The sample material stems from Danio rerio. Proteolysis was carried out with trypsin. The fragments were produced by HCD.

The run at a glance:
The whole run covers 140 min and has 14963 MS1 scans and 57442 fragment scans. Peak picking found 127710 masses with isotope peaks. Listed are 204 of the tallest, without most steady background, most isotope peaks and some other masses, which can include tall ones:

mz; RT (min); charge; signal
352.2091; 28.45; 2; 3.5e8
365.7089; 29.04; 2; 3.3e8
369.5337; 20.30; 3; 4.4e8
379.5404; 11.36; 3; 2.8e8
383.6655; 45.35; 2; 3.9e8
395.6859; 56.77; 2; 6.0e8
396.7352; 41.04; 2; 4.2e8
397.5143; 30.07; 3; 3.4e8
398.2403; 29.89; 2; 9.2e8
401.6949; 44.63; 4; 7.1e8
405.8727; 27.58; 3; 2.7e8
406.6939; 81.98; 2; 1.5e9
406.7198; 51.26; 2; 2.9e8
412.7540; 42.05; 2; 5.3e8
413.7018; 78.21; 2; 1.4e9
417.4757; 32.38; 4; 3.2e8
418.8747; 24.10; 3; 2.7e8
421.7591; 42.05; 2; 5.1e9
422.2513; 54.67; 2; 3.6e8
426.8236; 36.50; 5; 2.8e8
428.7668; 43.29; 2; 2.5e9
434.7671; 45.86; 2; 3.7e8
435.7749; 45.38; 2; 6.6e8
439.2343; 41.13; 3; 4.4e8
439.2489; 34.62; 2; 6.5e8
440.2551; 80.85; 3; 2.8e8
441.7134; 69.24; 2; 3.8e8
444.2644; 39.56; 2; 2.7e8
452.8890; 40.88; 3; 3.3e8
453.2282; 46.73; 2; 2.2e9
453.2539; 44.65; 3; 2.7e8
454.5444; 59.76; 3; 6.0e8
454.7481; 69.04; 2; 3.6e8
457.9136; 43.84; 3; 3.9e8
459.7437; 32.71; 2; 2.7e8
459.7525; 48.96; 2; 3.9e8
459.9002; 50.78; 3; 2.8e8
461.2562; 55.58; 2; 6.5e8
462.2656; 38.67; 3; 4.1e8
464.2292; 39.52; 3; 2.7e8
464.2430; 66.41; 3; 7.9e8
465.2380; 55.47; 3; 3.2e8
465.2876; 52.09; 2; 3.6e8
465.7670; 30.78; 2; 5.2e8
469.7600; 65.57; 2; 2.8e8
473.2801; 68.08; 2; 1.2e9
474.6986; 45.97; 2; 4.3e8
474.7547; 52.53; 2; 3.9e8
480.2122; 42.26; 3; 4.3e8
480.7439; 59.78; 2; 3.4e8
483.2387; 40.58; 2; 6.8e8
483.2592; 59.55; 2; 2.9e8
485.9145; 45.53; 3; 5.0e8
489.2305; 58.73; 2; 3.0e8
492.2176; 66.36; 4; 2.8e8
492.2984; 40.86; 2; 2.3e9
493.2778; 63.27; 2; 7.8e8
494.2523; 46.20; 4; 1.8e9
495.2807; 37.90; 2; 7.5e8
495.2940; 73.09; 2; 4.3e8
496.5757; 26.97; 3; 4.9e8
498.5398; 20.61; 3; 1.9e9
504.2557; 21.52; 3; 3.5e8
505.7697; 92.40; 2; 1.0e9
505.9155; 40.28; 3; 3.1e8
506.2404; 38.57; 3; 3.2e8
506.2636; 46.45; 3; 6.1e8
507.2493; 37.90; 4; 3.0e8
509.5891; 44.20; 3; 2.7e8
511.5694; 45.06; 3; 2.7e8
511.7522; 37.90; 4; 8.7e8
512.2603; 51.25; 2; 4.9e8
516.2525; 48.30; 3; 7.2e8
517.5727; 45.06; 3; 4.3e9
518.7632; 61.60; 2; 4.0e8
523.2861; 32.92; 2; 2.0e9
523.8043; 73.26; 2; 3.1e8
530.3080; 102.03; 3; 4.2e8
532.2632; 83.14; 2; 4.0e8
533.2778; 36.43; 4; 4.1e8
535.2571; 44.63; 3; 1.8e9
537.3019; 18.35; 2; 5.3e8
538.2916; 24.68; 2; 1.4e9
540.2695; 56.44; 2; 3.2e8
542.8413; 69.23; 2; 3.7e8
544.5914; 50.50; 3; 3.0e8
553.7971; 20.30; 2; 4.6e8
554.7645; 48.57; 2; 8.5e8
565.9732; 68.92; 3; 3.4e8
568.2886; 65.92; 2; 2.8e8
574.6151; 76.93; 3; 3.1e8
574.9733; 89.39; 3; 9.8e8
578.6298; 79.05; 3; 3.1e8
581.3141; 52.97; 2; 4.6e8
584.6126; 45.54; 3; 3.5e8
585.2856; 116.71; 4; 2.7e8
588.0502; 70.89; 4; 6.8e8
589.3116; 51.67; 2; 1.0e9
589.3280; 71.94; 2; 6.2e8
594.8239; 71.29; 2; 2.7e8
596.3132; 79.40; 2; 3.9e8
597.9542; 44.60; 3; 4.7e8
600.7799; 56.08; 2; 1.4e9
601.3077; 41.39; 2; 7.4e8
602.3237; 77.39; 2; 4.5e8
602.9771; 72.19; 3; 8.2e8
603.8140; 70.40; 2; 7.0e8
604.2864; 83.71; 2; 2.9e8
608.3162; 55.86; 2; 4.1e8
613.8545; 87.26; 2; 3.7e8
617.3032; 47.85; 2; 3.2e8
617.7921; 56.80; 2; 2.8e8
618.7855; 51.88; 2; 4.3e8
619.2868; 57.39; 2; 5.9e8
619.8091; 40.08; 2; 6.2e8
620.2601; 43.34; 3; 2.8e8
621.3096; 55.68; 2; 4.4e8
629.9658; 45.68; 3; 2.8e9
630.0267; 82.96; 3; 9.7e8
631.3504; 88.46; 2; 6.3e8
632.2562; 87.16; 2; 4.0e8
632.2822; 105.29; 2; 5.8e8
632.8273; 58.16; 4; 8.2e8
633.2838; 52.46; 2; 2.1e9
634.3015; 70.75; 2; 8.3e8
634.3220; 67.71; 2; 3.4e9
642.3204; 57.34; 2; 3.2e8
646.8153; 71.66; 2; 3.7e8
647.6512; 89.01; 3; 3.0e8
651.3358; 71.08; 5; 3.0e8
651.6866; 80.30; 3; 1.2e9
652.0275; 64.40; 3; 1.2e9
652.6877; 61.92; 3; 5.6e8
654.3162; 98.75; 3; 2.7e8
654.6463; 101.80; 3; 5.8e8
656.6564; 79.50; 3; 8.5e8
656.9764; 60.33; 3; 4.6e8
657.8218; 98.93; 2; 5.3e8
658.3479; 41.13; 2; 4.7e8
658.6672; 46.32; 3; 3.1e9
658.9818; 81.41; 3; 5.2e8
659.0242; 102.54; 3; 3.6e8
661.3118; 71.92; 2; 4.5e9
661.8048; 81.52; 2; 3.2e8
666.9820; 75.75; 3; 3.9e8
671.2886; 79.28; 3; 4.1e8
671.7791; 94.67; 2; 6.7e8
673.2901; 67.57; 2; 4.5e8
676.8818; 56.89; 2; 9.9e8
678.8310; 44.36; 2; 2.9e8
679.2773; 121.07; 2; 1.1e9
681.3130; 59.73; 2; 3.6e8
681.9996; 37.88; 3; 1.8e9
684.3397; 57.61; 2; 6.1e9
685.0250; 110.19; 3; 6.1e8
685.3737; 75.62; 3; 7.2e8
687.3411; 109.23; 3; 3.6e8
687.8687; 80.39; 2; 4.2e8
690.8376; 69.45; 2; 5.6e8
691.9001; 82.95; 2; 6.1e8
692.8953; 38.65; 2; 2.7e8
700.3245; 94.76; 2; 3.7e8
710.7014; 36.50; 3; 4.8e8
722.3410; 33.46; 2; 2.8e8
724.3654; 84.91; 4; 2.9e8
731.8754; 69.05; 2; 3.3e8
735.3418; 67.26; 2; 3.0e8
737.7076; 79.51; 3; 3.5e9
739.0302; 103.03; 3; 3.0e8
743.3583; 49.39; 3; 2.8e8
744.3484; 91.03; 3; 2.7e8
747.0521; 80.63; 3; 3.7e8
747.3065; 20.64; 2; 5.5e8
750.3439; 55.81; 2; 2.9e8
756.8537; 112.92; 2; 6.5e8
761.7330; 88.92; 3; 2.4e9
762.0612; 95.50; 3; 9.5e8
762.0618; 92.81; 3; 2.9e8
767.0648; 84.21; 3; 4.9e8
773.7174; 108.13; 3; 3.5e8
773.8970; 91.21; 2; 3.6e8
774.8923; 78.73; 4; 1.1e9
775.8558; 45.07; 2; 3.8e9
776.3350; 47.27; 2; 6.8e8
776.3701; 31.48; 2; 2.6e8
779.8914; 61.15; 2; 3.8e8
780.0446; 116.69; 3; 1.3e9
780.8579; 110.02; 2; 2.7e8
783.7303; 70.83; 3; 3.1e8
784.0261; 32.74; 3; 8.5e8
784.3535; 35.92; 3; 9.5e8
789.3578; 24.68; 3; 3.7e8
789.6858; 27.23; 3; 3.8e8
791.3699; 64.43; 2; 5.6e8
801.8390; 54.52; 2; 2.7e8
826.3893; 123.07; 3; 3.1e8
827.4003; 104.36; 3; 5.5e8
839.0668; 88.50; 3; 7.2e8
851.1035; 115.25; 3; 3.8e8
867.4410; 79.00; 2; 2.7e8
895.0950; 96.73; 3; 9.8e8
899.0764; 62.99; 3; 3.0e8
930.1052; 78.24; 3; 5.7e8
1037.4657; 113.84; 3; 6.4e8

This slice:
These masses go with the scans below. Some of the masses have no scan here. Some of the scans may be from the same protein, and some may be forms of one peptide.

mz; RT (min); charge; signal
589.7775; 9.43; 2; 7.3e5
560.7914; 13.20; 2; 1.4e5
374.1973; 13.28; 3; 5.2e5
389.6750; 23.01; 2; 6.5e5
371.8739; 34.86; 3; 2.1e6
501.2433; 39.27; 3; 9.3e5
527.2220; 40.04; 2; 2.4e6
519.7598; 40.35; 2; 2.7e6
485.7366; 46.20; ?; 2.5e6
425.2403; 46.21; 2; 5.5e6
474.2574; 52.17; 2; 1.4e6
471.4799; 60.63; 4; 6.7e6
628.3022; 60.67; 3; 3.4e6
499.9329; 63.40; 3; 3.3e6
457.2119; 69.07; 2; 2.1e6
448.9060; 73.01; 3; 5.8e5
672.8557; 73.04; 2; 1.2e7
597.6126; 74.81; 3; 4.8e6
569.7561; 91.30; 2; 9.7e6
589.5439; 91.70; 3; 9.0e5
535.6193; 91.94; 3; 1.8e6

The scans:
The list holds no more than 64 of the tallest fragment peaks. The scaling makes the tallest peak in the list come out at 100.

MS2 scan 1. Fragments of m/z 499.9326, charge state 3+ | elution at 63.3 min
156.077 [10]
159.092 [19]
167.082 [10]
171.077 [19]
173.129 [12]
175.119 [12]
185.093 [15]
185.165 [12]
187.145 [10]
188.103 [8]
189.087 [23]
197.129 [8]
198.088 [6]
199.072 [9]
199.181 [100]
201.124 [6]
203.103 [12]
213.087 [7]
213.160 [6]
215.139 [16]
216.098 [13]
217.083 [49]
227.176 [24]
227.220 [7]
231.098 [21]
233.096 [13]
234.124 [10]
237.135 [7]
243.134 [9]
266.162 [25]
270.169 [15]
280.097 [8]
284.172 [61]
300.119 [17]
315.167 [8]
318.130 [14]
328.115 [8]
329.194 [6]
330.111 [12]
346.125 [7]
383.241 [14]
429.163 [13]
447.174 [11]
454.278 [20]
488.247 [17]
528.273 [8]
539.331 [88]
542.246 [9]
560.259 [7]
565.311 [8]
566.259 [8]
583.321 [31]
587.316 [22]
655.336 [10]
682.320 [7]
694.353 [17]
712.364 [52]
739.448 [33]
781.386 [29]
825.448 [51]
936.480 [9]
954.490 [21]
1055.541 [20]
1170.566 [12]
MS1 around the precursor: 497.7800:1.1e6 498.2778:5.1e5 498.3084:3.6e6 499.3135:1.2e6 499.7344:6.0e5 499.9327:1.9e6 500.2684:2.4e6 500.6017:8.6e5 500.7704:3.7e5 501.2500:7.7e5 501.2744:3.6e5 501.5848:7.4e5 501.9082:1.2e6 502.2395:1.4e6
What each peak is: a2 = 199.181; b2 = 227.176; y2-H2O = 266.162; y2 = 284.172; int(TDT-H2O) = 300.119; int(TDT) = 318.130; int(DTE-H2O) = 328.115; int(DTE) = 346.125; y3 = 383.241; int(TDTE) = 447.174; y4 = 454.278; y9++ = 528.273; y5-H2O = 565.311; y5 = 583.321; b6-H2O = 655.336; y6-H2O = 694.353; y6 = 712.364; y7 = 825.448; y8-H2O = 936.480; y8 = 954.490; y9 = 1055.541; y10 = 1170.566
Likeliest peptide: LLTDTELEEAVHK - 0.99
Source protein: 28S ribosomal protein S22, mitochondrial (mrps22, A5PLF9)

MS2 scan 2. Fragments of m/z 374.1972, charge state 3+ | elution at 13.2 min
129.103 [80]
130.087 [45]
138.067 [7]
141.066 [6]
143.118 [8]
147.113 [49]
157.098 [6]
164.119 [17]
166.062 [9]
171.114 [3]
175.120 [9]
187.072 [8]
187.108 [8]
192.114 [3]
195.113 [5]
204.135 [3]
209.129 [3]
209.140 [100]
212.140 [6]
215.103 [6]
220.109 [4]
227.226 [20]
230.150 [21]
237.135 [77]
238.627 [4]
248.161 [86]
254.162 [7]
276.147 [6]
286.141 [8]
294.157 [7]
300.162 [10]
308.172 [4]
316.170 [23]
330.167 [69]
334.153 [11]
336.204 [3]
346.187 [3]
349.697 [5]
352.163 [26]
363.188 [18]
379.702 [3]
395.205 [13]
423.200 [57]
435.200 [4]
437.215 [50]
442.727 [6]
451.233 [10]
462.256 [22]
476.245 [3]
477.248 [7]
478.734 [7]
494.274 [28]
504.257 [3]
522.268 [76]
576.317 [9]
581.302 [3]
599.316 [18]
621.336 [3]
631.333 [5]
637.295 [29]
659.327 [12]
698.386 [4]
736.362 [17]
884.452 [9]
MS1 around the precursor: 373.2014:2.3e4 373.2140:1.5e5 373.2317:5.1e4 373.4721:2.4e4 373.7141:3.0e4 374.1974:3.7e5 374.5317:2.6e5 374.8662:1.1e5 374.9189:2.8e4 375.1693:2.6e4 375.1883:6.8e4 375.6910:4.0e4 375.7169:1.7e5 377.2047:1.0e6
What each peak is: y1-H2O = 129.103; y1-NH3 = 130.087; y1 = 147.113; int(VG) = 157.098; int(GE) = 187.072; int(VD-CO) = 187.108; a2 = 209.140; int(VD) = 215.103; y2-H2O = 230.150; b2 = 237.135; y2 = 248.161; b3-H2O = 276.147; int(VGE) = 286.141; b3 = 294.157; y5++ = 300.162; b6++ = 330.167; int(VHV) = 336.204; y6++ = 349.697; int(HVD) = 352.163; y3 = 363.188; b7++ = 379.702; a4 = 395.205; b4 = 423.200; b8++ = 437.215; y8++ = 442.727; int(VHVD) = 451.233; y4 = 462.256; b9-H2O++ = 478.734; a5 = 494.274; b5-H2O = 504.257; b5 = 522.268; y5-H2O = 581.302; y5 = 599.316; a6 = 631.333; b6 = 659.327; y6 = 698.386; y8 = 884.452
Likeliest peptide: HVGEVHVDTK - 0.99
Source protein: a variant or close relative of Uncharacterized protein LOC569993 (zgc:162944, B0UYN4)

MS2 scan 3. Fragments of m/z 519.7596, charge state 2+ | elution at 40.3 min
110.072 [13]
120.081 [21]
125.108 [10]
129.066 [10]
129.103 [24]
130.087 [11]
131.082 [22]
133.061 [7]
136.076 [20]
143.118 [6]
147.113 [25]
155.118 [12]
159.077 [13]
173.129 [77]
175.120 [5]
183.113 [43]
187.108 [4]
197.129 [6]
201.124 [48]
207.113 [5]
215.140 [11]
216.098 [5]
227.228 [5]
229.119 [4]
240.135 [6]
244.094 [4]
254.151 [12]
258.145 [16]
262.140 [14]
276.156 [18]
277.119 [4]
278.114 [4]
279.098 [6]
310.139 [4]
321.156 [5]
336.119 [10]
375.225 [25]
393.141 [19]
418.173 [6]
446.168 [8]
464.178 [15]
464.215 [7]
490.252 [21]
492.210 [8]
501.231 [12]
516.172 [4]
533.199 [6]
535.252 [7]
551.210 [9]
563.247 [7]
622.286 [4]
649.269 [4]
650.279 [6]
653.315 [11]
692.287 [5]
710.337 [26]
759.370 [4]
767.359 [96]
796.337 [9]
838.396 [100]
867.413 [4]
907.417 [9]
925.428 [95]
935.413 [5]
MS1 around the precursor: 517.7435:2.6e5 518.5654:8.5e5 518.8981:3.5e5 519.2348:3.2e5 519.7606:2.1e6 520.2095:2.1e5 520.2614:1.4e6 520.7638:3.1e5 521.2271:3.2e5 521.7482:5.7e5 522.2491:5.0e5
What each peak is: F immonium = 120.081; y1-H2O = 129.103; y1-NH3 = 130.087; y1 = 147.113; a2 = 173.129; b2-H2O = 183.113; b2 = 201.124; int(DL) = 229.119; y2 = 262.140; y3 = 375.225; int(NSFD) = 464.178; y4 = 490.252; b7-H2O = 759.370; y7 = 838.396; y8-H2O = 907.417; y8 = 925.428
Likeliest peptide: LSNSFDLDK - 0.95
Source protein: Si:ch211-189a15.5 (si:ch211-189a15.5, A0A1D5NS22)

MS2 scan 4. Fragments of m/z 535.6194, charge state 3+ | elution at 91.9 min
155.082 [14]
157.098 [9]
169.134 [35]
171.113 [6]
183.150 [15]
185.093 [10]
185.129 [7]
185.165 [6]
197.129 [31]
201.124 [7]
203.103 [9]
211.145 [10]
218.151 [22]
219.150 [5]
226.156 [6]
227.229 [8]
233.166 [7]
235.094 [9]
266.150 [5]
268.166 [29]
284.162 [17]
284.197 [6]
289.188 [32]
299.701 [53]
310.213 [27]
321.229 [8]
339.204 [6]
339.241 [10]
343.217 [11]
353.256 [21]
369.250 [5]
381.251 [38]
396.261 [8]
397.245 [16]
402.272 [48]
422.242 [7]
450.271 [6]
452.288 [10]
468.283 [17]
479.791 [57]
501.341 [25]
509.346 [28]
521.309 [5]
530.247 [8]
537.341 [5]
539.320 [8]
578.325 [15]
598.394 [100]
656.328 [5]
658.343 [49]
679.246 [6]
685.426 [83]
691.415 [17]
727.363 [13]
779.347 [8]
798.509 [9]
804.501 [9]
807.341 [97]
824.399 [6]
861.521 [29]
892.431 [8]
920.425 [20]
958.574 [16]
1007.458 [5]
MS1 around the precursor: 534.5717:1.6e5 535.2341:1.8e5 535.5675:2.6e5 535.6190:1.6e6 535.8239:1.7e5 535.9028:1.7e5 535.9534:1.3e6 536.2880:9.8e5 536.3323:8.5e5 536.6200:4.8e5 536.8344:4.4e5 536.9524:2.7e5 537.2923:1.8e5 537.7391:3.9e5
What each peak is: int(SP-CO) = 157.098; int(PV-CO) = 169.134; int(IG) = 171.113; int(PI-CO) = 183.150; int(SP) = 185.093; int(LA) = 185.129; int(PV) = 197.129; y2-NH3 = 201.124; int(PI) = 211.145; y2 = 218.151; b2 = 226.156; int(SPV-H2O) = 266.150; int(PIG) = 268.166; int(SPV) = 284.162; int(IGL) = 284.197; y3 = 289.188; y6++ = 299.701; int(PVL) = 310.213; b3-H2O = 321.229; b3 = 339.241; y7++ = 343.217; int(PIGL) = 381.251; b4 = 396.261; int(ISPV) = 397.245; y4 = 402.272; int(PVLAA) = 452.288; y5 = 501.341; b5 = 509.346; int(PIGLC[+45.9877]) = 530.247; y6 = 598.394; b6 = 658.343; int(PIGLC[+45.9877]C[+45.9877]) = 679.246; y7 = 685.426; a7 = 779.347; y8 = 798.509; b7 = 807.341; a8 = 892.431; b8 = 920.425; b9 = 1007.458
Likeliest peptide: KPIGLC[+45.9877]C[+45.9877]ISPVLAAK - 0.90
Source protein: Uncharacterized protein LOC569993 (zgc:162944, B0UYN4)

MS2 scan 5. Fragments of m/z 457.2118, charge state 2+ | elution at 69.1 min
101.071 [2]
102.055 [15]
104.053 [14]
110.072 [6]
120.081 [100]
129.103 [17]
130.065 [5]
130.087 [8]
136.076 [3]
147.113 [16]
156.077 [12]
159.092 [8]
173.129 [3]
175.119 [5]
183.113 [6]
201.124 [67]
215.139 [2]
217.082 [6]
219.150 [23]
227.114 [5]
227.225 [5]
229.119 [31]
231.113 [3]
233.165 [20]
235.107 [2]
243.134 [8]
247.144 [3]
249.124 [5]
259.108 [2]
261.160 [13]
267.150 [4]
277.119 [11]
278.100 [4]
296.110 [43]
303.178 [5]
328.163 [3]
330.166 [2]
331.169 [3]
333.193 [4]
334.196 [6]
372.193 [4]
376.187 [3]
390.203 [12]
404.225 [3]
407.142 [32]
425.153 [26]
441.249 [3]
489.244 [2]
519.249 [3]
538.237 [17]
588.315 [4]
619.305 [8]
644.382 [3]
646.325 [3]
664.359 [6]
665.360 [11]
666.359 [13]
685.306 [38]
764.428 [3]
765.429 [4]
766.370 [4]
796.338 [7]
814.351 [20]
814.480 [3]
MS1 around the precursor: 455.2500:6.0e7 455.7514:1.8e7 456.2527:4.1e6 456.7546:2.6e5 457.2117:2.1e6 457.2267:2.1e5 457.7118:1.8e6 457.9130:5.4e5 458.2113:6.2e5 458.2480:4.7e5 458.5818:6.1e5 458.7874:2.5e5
What each peak is: E immonium = 102.055; F immonium = 120.081; y1-H2O = 129.103; y1-NH3 = 130.087; y1 = 147.113; a2 = 201.124; int(IE-CO) = 215.139; b2 = 229.119; int(FI-CO) = 233.165; int(IE) = 243.134; int(EF-CO) = 249.124; int(EF-H2O) = 259.108; int(FI) = 261.160; int(EF) = 277.119; y2-H2O = 278.100; y2 = 296.110; int(EFI-H2O) = 372.193; b3 = 376.187; int(EFI) = 390.203; y3-H2O = 407.142; y3 = 425.153; int(EFIE) = 519.249; y4 = 538.237; y5 = 685.306; y6-H2O = 796.338; y6 = 814.351
Likeliest peptide: VEFIEC[+45.9877]K - 0.90
Source protein: Signal recognition particle receptor subunit beta (srprb, Q6DGW3)

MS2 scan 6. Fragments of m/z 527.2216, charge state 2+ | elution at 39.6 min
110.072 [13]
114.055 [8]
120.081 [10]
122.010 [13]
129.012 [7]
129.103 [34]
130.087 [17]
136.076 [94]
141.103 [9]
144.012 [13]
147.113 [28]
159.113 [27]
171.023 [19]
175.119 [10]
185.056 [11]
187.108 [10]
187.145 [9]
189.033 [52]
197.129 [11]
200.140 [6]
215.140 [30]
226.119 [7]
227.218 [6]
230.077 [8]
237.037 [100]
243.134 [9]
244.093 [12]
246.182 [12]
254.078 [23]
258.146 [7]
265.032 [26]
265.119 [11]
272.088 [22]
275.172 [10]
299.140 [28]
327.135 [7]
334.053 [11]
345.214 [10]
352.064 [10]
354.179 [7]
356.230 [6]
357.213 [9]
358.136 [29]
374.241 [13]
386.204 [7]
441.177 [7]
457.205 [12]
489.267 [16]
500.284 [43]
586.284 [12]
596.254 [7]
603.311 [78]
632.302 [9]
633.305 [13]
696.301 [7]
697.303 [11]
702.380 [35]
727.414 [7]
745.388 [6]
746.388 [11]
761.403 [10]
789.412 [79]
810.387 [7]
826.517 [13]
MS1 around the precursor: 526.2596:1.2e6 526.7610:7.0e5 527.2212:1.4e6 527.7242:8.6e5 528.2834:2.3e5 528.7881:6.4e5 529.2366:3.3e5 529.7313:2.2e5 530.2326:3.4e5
What each peak is: y1-H2O = 129.103; y1-NH3 = 130.087; y1 = 147.113; a2 = 237.037; y2 = 246.182; b2 = 265.032; b3-H2O = 334.053; b3 = 352.064; y3-H2O = 356.230; y3-NH3 = 357.213; int(NDQ) = 358.136; y3 = 374.241; y7-H2O++ = 386.204; int(VNDQ) = 457.205; y4 = 489.267; y5-NH3 = 586.284; y5 = 603.311; y6 = 702.380; y7 = 789.412
Likeliest peptide: DC[+45.9877]SVNDQVK - 0.90
Source protein: Uncharacterized protein LOC569993 (zgc:162944, B0UYN4)

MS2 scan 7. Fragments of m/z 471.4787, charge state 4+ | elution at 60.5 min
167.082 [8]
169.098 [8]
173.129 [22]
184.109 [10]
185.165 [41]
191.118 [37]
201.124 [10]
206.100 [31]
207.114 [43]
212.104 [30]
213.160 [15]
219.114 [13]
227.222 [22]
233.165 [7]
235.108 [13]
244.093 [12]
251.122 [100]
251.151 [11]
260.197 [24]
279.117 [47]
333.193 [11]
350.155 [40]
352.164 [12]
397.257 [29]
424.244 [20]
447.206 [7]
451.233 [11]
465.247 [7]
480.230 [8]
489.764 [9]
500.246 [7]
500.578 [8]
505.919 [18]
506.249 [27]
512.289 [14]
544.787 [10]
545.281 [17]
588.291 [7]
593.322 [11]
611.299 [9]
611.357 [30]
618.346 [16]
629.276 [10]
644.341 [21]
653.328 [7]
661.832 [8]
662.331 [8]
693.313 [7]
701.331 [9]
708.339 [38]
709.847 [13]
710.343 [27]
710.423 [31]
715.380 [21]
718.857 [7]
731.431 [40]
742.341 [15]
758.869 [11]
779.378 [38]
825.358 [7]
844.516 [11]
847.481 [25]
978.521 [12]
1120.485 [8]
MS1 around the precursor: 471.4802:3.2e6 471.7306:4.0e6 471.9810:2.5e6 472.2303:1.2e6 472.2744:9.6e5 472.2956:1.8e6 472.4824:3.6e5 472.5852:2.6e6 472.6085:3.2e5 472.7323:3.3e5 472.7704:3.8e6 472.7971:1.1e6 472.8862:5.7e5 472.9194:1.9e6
What each peak is: int(AP) = 169.098; int(PN-CO) = 184.109; int(FA-CO) = 191.118; int(PN) = 212.104; int(FA) = 219.114; int(DQ) = 244.093; a2 = 251.122; int(HL) = 251.151; y2 = 260.197; b2 = 279.117; b3 = 350.155; int(VDH) = 352.164; y3 = 397.257; y7++ = 424.244; b4 = 447.206; int(HVVD) = 451.233; int(VDHL) = 465.247; y8++ = 489.764; y4 = 512.289; y9-H2O++ = 544.787; y9-NH3++ = 545.281; y5 = 611.357; y11++ = 661.832; y11++ M+1 = 662.331; y12-H2O++ = 709.847; y12-NH3++ = 710.343; y6 = 710.423; y12++ = 718.857; y13-NH3++ = 758.869; y7 = 847.481; y8 = 978.521
Likeliest peptide: MFAPNTDQMHVVDHLK - 0.99
Source protein: Uncharacterized protein LOC569993 (zgc:162944, B0UYN4)

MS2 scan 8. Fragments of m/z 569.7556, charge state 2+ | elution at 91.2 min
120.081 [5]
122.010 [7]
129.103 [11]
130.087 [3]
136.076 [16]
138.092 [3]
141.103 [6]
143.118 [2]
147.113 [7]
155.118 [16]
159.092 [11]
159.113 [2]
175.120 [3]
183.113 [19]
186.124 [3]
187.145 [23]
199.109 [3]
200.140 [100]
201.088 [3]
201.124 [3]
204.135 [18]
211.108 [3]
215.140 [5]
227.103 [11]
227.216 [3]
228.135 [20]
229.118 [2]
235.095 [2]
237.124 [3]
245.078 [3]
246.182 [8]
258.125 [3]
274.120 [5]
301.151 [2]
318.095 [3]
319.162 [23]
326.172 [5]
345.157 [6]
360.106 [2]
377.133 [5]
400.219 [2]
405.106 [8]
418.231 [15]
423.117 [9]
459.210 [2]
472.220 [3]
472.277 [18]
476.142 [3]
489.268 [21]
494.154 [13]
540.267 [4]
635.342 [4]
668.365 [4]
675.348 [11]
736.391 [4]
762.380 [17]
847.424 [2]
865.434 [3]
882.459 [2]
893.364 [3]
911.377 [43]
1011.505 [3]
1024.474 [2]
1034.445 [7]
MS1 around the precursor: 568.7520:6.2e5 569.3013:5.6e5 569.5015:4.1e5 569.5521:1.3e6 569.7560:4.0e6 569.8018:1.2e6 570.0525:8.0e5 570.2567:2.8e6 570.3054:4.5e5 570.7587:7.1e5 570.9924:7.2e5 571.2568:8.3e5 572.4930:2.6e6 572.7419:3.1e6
What each peak is: y1-H2O = 129.103; y1-NH3 = 130.087; y1 = 147.113; W immonium = 159.092; y2-H2O = 186.124; a2 = 200.140; y2 = 204.135; b2-NH3 = 211.108; b2 = 228.135; int(WA) = 258.125; int(SW) = 274.120; y3-H2O = 301.151; y3 = 319.162; int(SWA) = 345.157; b3-NH3 = 360.106; b3 = 377.133; y4-H2O = 400.219; int(C[+45.9877]SW-H2O) = 405.106; y4 = 418.231; int(C[+45.9877]SW) = 423.117; int(WAVD) = 472.220; y5 = 489.268; int(C[+45.9877]SWA) = 494.154; y6 = 675.348; y7 = 762.380; y8-H2O = 893.364; y8 = 911.377
Likeliest peptide: NLC[+45.9877]SWAVDGK - 0.90
Source protein: Uncharacterized protein LOC569993 (zgc:162944, B0UYN4)

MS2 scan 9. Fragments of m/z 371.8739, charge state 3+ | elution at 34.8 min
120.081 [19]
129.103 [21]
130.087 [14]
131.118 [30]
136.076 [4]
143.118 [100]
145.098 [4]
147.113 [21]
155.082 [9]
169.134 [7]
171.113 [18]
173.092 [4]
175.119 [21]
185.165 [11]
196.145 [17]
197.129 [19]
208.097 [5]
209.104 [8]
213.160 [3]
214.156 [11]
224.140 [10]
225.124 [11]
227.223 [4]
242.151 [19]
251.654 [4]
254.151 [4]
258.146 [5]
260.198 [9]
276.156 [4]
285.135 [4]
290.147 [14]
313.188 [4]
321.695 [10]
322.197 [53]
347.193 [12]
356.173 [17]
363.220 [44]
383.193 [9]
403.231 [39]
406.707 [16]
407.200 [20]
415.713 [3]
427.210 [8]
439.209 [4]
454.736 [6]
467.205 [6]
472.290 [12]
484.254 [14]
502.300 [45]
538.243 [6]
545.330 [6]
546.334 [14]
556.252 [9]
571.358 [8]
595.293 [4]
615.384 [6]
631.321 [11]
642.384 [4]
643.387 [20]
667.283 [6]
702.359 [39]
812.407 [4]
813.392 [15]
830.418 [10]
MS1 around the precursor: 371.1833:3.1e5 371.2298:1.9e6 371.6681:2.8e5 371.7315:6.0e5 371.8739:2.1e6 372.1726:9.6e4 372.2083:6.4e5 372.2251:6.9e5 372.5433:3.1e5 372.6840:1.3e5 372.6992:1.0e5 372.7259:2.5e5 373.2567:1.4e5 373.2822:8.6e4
What each peak is: F immonium = 120.081; y1-H2O = 129.103; y1-NH3 = 130.087; a2 = 143.118; y1 = 147.113; b2 = 171.113; y2-H2O = 258.146; y2 = 276.156; int(LQA) = 313.188; y3 = 347.193; int(AFH) = 356.173; y7-H2O++ = 406.707; y7-NH3++ = 407.200; y7++ = 415.713; int(AFHA) = 427.210; y4 = 484.254; y5 = 631.321; y6 = 702.359; y7-H2O = 812.407; y7-NH3 = 813.392; y7 = 830.418
Likeliest peptide: AVLQAFHAEK - 0.99
Source protein: Uncharacterized protein LOC569993 (zgc:162944, B0UYN4)

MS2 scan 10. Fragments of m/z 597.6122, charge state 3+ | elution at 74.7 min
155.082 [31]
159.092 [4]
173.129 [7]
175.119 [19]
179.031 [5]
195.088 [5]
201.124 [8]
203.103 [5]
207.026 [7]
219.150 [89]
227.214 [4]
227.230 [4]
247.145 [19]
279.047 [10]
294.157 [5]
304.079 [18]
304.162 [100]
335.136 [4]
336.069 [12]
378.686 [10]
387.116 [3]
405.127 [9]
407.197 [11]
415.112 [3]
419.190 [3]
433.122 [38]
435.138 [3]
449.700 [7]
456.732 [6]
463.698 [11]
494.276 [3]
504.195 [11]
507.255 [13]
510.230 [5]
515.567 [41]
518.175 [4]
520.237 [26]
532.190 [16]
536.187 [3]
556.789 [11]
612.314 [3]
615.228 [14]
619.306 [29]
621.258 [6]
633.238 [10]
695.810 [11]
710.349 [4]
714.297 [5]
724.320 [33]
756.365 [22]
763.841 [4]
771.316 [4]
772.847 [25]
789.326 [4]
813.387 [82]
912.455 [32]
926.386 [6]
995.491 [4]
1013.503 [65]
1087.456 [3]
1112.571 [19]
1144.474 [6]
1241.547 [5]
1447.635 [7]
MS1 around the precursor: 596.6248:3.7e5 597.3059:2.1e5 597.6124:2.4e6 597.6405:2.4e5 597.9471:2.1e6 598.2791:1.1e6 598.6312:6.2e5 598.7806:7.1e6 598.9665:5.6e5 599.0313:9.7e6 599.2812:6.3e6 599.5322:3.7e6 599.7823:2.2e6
What each peak is: int(PG) = 155.082; int(VT-CO) = 173.129; y1 = 175.119; int(GC[+45.9877]-CO) = 179.031; int(GH) = 195.088; int(VT) = 201.124; int(GC[+45.9877]) = 207.026; a2 = 219.150; b2 = 247.145; int(C[+45.9877]E) = 279.047; int(VGH) = 294.157; int(PGC[+45.9877]) = 304.079; y2 = 304.162; int(GC[+45.9877]E) = 336.069; y6++ = 378.686; y7++ = 407.197; y3 = 419.190; int(PGC[+45.9877]E) = 433.122; int(GC[+45.9877]EV) = 435.138; y8++ = 456.732; y9++ = 507.255; y14+++ = 515.567; y4 = 520.237; int(PGC[+45.9877]EV) = 532.190; y10++ = 556.789; y5 = 619.306; int(PGC[+45.9877]EVT) = 633.238; y12++ = 695.810; y13++ = 724.320; y6 = 756.365; y14-H2O++ = 763.841; y14++ = 772.847; y7 = 813.387; y8 = 912.455; y9-H2O = 995.491; y9 = 1013.503; y10 = 1112.571; y13 = 1447.635
Likeliest peptide: VFPGC[+45.9877]EVTVGHVTDER - 0.90
Source protein: Uncharacterized protein LOC569993 (zgc:162944, B0UYN4)

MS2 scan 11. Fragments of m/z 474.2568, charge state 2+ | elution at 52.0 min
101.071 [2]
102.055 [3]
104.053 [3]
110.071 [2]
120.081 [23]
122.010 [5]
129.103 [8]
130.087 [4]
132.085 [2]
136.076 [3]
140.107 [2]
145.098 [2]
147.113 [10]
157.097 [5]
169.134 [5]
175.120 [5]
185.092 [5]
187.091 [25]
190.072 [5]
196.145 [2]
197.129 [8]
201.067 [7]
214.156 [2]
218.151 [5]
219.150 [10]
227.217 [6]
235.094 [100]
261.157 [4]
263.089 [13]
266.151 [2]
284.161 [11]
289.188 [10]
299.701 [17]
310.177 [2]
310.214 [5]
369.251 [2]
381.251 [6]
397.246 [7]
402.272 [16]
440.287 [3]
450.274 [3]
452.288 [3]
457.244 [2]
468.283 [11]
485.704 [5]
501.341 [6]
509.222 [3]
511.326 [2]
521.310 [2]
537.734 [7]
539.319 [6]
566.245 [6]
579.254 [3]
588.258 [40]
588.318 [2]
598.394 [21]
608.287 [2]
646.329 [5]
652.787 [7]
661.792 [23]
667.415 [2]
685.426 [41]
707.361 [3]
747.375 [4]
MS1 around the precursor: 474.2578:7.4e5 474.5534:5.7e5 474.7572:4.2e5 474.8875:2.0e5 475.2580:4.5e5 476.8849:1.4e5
Against scan 4, the neutral mass is about 657.34 Da lighter. The peaks in common include that scan's y2, y3, y4, y5, y6, y6++ and y7. Shifted by that mass: scan 4's b8 to 263.089 (b2 here).
What each peak is: a1 = 122.010; y1-H2O = 129.103; y1-NH3 = 130.087; y1 = 147.113; int(SP-CO) = 157.097; int(PV-CO) = 169.134; int(SP) = 185.092; int(PV) = 197.129; y2 = 218.151; a2 = 235.094; b2 = 263.089; int(SPV-H2O) = 266.151; int(SPV) = 284.161; y3 = 289.188; y6++ = 299.701; int(PVL) = 310.214; int(PVLA) = 381.251; int(ISPV) = 397.246; y4 = 402.272; int(PVLAA) = 452.288; y5 = 501.341; y6 = 598.394; y7-H2O = 667.415; y7 = 685.426
Likeliest peptide: C[+45.9877]ISPVLAAK - 0.90
Source protein: Uncharacterized protein LOC569993 (zgc:162944, B0UYN4)

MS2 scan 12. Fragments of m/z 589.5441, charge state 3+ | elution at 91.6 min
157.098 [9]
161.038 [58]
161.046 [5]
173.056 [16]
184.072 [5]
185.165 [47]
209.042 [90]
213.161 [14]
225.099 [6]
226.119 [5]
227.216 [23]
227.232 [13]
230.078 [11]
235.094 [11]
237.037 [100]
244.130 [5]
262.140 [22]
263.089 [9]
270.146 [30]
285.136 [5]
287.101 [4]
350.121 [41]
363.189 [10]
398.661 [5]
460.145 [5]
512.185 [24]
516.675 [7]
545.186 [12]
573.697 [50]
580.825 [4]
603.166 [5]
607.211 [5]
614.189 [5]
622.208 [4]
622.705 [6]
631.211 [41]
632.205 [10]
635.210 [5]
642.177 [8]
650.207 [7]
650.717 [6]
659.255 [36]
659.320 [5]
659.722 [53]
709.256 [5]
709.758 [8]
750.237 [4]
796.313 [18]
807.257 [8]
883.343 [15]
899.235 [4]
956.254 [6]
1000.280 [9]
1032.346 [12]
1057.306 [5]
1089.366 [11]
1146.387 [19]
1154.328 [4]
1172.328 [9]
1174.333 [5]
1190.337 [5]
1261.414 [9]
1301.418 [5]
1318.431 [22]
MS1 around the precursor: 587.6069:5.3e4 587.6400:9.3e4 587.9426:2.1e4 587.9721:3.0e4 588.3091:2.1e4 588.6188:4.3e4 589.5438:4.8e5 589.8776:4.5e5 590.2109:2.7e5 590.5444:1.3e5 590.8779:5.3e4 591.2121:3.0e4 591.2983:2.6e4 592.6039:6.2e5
What each peak is: no ion series assigned
Likeliest peptide: no reliable match

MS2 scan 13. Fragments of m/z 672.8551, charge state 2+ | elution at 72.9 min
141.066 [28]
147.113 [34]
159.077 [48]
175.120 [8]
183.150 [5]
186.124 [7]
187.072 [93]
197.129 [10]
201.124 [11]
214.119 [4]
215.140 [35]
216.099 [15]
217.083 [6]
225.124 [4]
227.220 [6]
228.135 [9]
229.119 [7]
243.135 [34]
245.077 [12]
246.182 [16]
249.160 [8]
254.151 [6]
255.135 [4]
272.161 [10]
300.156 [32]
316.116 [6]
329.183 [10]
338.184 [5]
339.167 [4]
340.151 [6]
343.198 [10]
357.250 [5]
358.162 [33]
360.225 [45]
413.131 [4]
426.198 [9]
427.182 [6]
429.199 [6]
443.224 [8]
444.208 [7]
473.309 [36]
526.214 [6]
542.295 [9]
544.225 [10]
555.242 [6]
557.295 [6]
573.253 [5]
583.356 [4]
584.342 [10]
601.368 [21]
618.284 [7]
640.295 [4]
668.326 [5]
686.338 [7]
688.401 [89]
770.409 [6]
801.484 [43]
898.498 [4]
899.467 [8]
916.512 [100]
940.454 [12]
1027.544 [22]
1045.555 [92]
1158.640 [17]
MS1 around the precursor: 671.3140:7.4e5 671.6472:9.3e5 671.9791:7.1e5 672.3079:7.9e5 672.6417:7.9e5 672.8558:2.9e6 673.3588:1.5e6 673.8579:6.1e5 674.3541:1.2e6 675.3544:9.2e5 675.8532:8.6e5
What each peak is: y1 = 147.113; a2 = 159.077; int(NV-CO) = 186.124; b2 = 187.072; int(LS) = 201.124; int(NV) = 214.119; int(EI-CO) = 215.140; int(SQ) = 216.099; int(ED-CO) = 217.083; int(EI-H2O) = 225.124; int(LN) = 228.135; int(DL) = 229.119; int(EI) = 243.135; int(ED) = 245.077; y2 = 246.182; a3 = 272.161; b3 = 300.156; int(LSQ) = 329.183; int(IED-H2O) = 340.151; y3-NH3 = 343.198; int(IED) = 358.162; y3 = 360.225; b4 = 429.199; int(SQLN) = 443.224; int(DLSQ) = 444.208; y4 = 473.309; b5-H2O = 526.214; b5 = 544.225; y5-NH3 = 584.342; y5 = 601.368; y6 = 688.401; y7 = 801.484; y8-H2O = 898.498; y8 = 916.512; y9-H2O = 1027.544; y9 = 1045.555; y10 = 1158.640
Likeliest peptide: GEIEDLSQLNVK - 0.99
Source protein: Uncharacterized protein LOC569993 (zgc:162944, B0UYN4)

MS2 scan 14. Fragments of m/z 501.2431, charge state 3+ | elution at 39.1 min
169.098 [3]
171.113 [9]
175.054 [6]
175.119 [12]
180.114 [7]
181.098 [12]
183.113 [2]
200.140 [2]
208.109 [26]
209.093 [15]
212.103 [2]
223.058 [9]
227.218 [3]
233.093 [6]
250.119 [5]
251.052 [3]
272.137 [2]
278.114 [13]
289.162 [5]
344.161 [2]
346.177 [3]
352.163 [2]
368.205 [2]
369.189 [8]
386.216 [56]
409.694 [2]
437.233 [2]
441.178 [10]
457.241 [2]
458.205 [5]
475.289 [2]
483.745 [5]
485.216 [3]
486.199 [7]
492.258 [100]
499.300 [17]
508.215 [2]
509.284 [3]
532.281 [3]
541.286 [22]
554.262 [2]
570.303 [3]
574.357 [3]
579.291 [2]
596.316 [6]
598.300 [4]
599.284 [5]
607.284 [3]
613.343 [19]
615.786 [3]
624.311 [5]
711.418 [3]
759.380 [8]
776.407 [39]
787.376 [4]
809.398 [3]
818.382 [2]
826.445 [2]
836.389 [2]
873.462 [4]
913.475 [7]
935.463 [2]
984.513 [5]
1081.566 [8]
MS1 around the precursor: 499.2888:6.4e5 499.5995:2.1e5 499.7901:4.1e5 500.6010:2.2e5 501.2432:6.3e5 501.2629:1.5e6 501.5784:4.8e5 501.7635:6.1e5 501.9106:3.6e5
What each peak is: no ion series assigned
Likeliest peptide: none found
Several fragments fit a peptide of similar m/z: QPYNLPNR [z=2] - y1 = 175.119; y2 = 289.162; y3 = 386.216; y4 = 499.300; y5 = 613.343; y6 = 776.407; y7 = 873.462

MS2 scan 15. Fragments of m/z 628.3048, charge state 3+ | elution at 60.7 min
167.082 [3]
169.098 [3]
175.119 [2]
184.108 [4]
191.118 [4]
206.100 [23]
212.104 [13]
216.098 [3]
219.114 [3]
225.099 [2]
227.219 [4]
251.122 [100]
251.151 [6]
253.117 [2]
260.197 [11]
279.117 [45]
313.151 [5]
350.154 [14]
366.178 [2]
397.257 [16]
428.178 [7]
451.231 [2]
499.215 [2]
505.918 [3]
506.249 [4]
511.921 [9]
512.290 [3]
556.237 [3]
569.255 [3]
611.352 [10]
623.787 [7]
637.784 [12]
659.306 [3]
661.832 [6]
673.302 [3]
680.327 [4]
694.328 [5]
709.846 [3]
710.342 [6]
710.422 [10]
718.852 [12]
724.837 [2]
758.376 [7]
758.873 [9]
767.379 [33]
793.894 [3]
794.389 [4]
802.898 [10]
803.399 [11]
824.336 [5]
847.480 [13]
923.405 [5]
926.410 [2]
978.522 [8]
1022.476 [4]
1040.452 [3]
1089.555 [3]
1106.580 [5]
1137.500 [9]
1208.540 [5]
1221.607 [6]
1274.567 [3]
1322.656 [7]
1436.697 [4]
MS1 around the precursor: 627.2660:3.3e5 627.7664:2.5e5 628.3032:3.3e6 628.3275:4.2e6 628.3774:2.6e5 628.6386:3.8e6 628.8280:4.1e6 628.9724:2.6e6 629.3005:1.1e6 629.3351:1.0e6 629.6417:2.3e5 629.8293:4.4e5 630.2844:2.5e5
The same neutral mass as scan 7, in a different charge state and at about the same time. Shared peaks include that scan's y2, y3, y5, y6, y7, y8, y11++ and y12++.
What each peak is: int(AP) = 169.098; int(PN-CO) = 184.108; int(FA-CO) = 191.118; int(PN) = 212.104; int(NT) = 216.098; int(FA) = 219.114; a2 = 251.122; int(HL) = 251.151; y2 = 260.197; b2 = 279.117; int(PNT) = 313.151; b3 = 350.154; int(DHL) = 366.178; y3 = 397.257; int(PNTD) = 428.178; int(HVVD) = 451.231; y13+++ = 511.921; int(PNTDQ) = 556.237; y5 = 611.352; y11++ = 661.832; y12-H2O++ = 709.846; y12-NH3++ = 710.342; y6 = 710.422; y12++ = 718.852; y13-H2O++ = 758.376; y13-NH3++ = 758.873; y13++ = 767.379; y14-H2O++ = 793.894; y14-NH3++ = 794.389; y14++ = 802.898; y14++ M+1 = 803.399; y7 = 847.480; y8 = 978.522; y9-NH3 = 1089.555; y9 = 1106.580; y10 = 1221.607; y11 = 1322.656; y12 = 1436.697
Likeliest peptide: MFAPNTDQMHVVDHLK - 0.99
Source protein: Uncharacterized protein LOC569993 (zgc:162944, B0UYN4)

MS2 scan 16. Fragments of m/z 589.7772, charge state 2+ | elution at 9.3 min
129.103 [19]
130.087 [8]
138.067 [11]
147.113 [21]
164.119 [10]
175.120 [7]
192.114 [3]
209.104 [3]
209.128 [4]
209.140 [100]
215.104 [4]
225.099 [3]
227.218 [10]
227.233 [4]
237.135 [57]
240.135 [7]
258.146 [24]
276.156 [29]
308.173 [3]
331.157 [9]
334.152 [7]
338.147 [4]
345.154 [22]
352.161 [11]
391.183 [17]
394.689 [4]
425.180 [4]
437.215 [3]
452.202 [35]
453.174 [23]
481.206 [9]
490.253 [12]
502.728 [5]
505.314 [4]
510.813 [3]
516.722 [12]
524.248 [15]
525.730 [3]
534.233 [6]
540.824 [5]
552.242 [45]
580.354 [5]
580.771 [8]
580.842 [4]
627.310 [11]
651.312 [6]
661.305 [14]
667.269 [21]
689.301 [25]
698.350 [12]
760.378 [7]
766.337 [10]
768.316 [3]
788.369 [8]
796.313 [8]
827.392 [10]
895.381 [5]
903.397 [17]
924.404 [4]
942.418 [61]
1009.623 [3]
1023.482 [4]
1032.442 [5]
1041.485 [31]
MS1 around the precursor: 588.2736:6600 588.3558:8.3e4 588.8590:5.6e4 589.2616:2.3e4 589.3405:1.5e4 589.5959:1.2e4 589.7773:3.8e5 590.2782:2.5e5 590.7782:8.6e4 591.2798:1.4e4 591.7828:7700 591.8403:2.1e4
What each peak is: y1-H2O = 129.103; y1-NH3 = 130.087; y1 = 147.113; int(AH) = 209.104; a2 = 209.140; int(VD) = 215.104; b2 = 237.135; y2-H2O = 258.146; y2 = 276.156; int(AHV) = 308.173; b3-H2O = 334.152; int(EAH) = 338.147; b6++ = 345.154; b3 = 352.161; y3 = 391.183; b7++ = 394.689; int(EAHV) = 437.215; b8++ = 452.202; int(DEAH) = 453.174; b4 = 481.206; y4 = 490.253; b9++ = 516.722; a5 = 524.248; b5-H2O = 534.233; b5 = 552.242; p-H2O++ = 580.771; y5 = 627.310; a6 = 661.305; b6 = 689.301; y6 = 698.350; a7 = 760.378; b7 = 788.369; y7 = 827.392; b8 = 903.397; y8-H2O = 924.404; y8 = 942.418; y9-H2O = 1023.482; b9 = 1032.442; y9 = 1041.485
Likeliest peptide: HVDEAHVDEK - 0.99
Source protein: Uncharacterized protein LOC569993 (zgc:162944, B0UYN4)

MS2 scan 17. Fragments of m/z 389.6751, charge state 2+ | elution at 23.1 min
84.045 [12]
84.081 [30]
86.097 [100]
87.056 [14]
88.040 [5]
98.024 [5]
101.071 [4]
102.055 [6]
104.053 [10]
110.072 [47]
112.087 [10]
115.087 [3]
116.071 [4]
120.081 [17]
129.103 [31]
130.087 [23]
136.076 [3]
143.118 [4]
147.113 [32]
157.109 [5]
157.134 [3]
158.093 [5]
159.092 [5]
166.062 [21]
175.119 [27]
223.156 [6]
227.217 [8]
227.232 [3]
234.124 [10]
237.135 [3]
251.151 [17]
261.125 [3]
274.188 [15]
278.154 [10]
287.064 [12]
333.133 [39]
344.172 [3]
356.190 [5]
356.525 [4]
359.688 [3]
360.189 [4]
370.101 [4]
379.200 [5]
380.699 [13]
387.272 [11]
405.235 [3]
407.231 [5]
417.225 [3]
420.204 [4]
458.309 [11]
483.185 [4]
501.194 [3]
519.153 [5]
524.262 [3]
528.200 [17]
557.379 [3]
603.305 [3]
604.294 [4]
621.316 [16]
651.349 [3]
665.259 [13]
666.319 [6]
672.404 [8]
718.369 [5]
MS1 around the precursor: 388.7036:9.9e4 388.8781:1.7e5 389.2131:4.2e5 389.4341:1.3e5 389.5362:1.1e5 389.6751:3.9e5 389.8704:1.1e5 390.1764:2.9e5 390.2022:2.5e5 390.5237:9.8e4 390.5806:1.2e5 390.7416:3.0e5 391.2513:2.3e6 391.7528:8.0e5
What each peak is: no ion series assigned
Likeliest peptide: unassigned

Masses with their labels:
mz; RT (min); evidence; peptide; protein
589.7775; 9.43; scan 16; HVDEAHVDEK; Uncharacterized protein LOC569993 (B0UYN4)
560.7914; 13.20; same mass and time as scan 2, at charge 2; HVGEVHVDTK; a variant or close relative of Uncharacterized protein LOC569993 (B0UYN4)
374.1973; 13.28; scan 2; HVGEVHVDTK; a variant or close relative of Uncharacterized protein LOC569993 (B0UYN4)
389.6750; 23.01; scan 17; unknown; -
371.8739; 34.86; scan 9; AVLQAFHAEK; Uncharacterized protein LOC569993 (B0UYN4)
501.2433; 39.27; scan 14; unknown; -
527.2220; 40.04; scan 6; DC[+45.9877]SVNDQVK; Uncharacterized protein LOC569993 (B0UYN4)
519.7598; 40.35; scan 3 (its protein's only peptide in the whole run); LSNSFDLDK; si:ch211-189a15.5 (rests on one peptide)
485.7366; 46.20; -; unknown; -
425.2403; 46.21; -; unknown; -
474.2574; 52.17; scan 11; C[+45.9877]ISPVLAAK; Uncharacterized protein LOC569993 (B0UYN4)
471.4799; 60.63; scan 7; MFAPNTDQMHVVDHLK; Uncharacterized protein LOC569993 (B0UYN4)
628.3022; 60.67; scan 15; MFAPNTDQMHVVDHLK; Uncharacterized protein LOC569993 (B0UYN4)
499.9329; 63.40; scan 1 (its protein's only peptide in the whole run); LLTDTELEEAVHK; mrps22 (rests on one peptide)
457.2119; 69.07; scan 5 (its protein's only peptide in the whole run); VEFIEC[+45.9877]K; srprb (rests on one peptide)
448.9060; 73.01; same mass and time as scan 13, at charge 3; GEIEDLSQLNVK; Uncharacterized protein LOC569993 (B0UYN4)
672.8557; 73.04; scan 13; GEIEDLSQLNVK; Uncharacterized protein LOC569993 (B0UYN4)
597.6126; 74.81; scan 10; VFPGC[+45.9877]EVTVGHVTDER; Uncharacterized protein LOC569993 (B0UYN4)
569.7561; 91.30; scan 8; NLC[+45.9877]SWAVDGK; Uncharacterized protein LOC569993 (B0UYN4)
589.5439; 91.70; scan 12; unknown; -
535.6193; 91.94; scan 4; KPIGLC[+45.9877]C[+45.9877]ISPVLAAK; Uncharacterized protein LOC569993 (B0UYN4)

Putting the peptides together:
- Scans 2, 4, 6, 7, 8, 9, 10, 11, 13, 15 and 16: 10 peptides of Uncharacterized protein LOC569993 (zgc:162944, B0UYN4) or of its close relatives.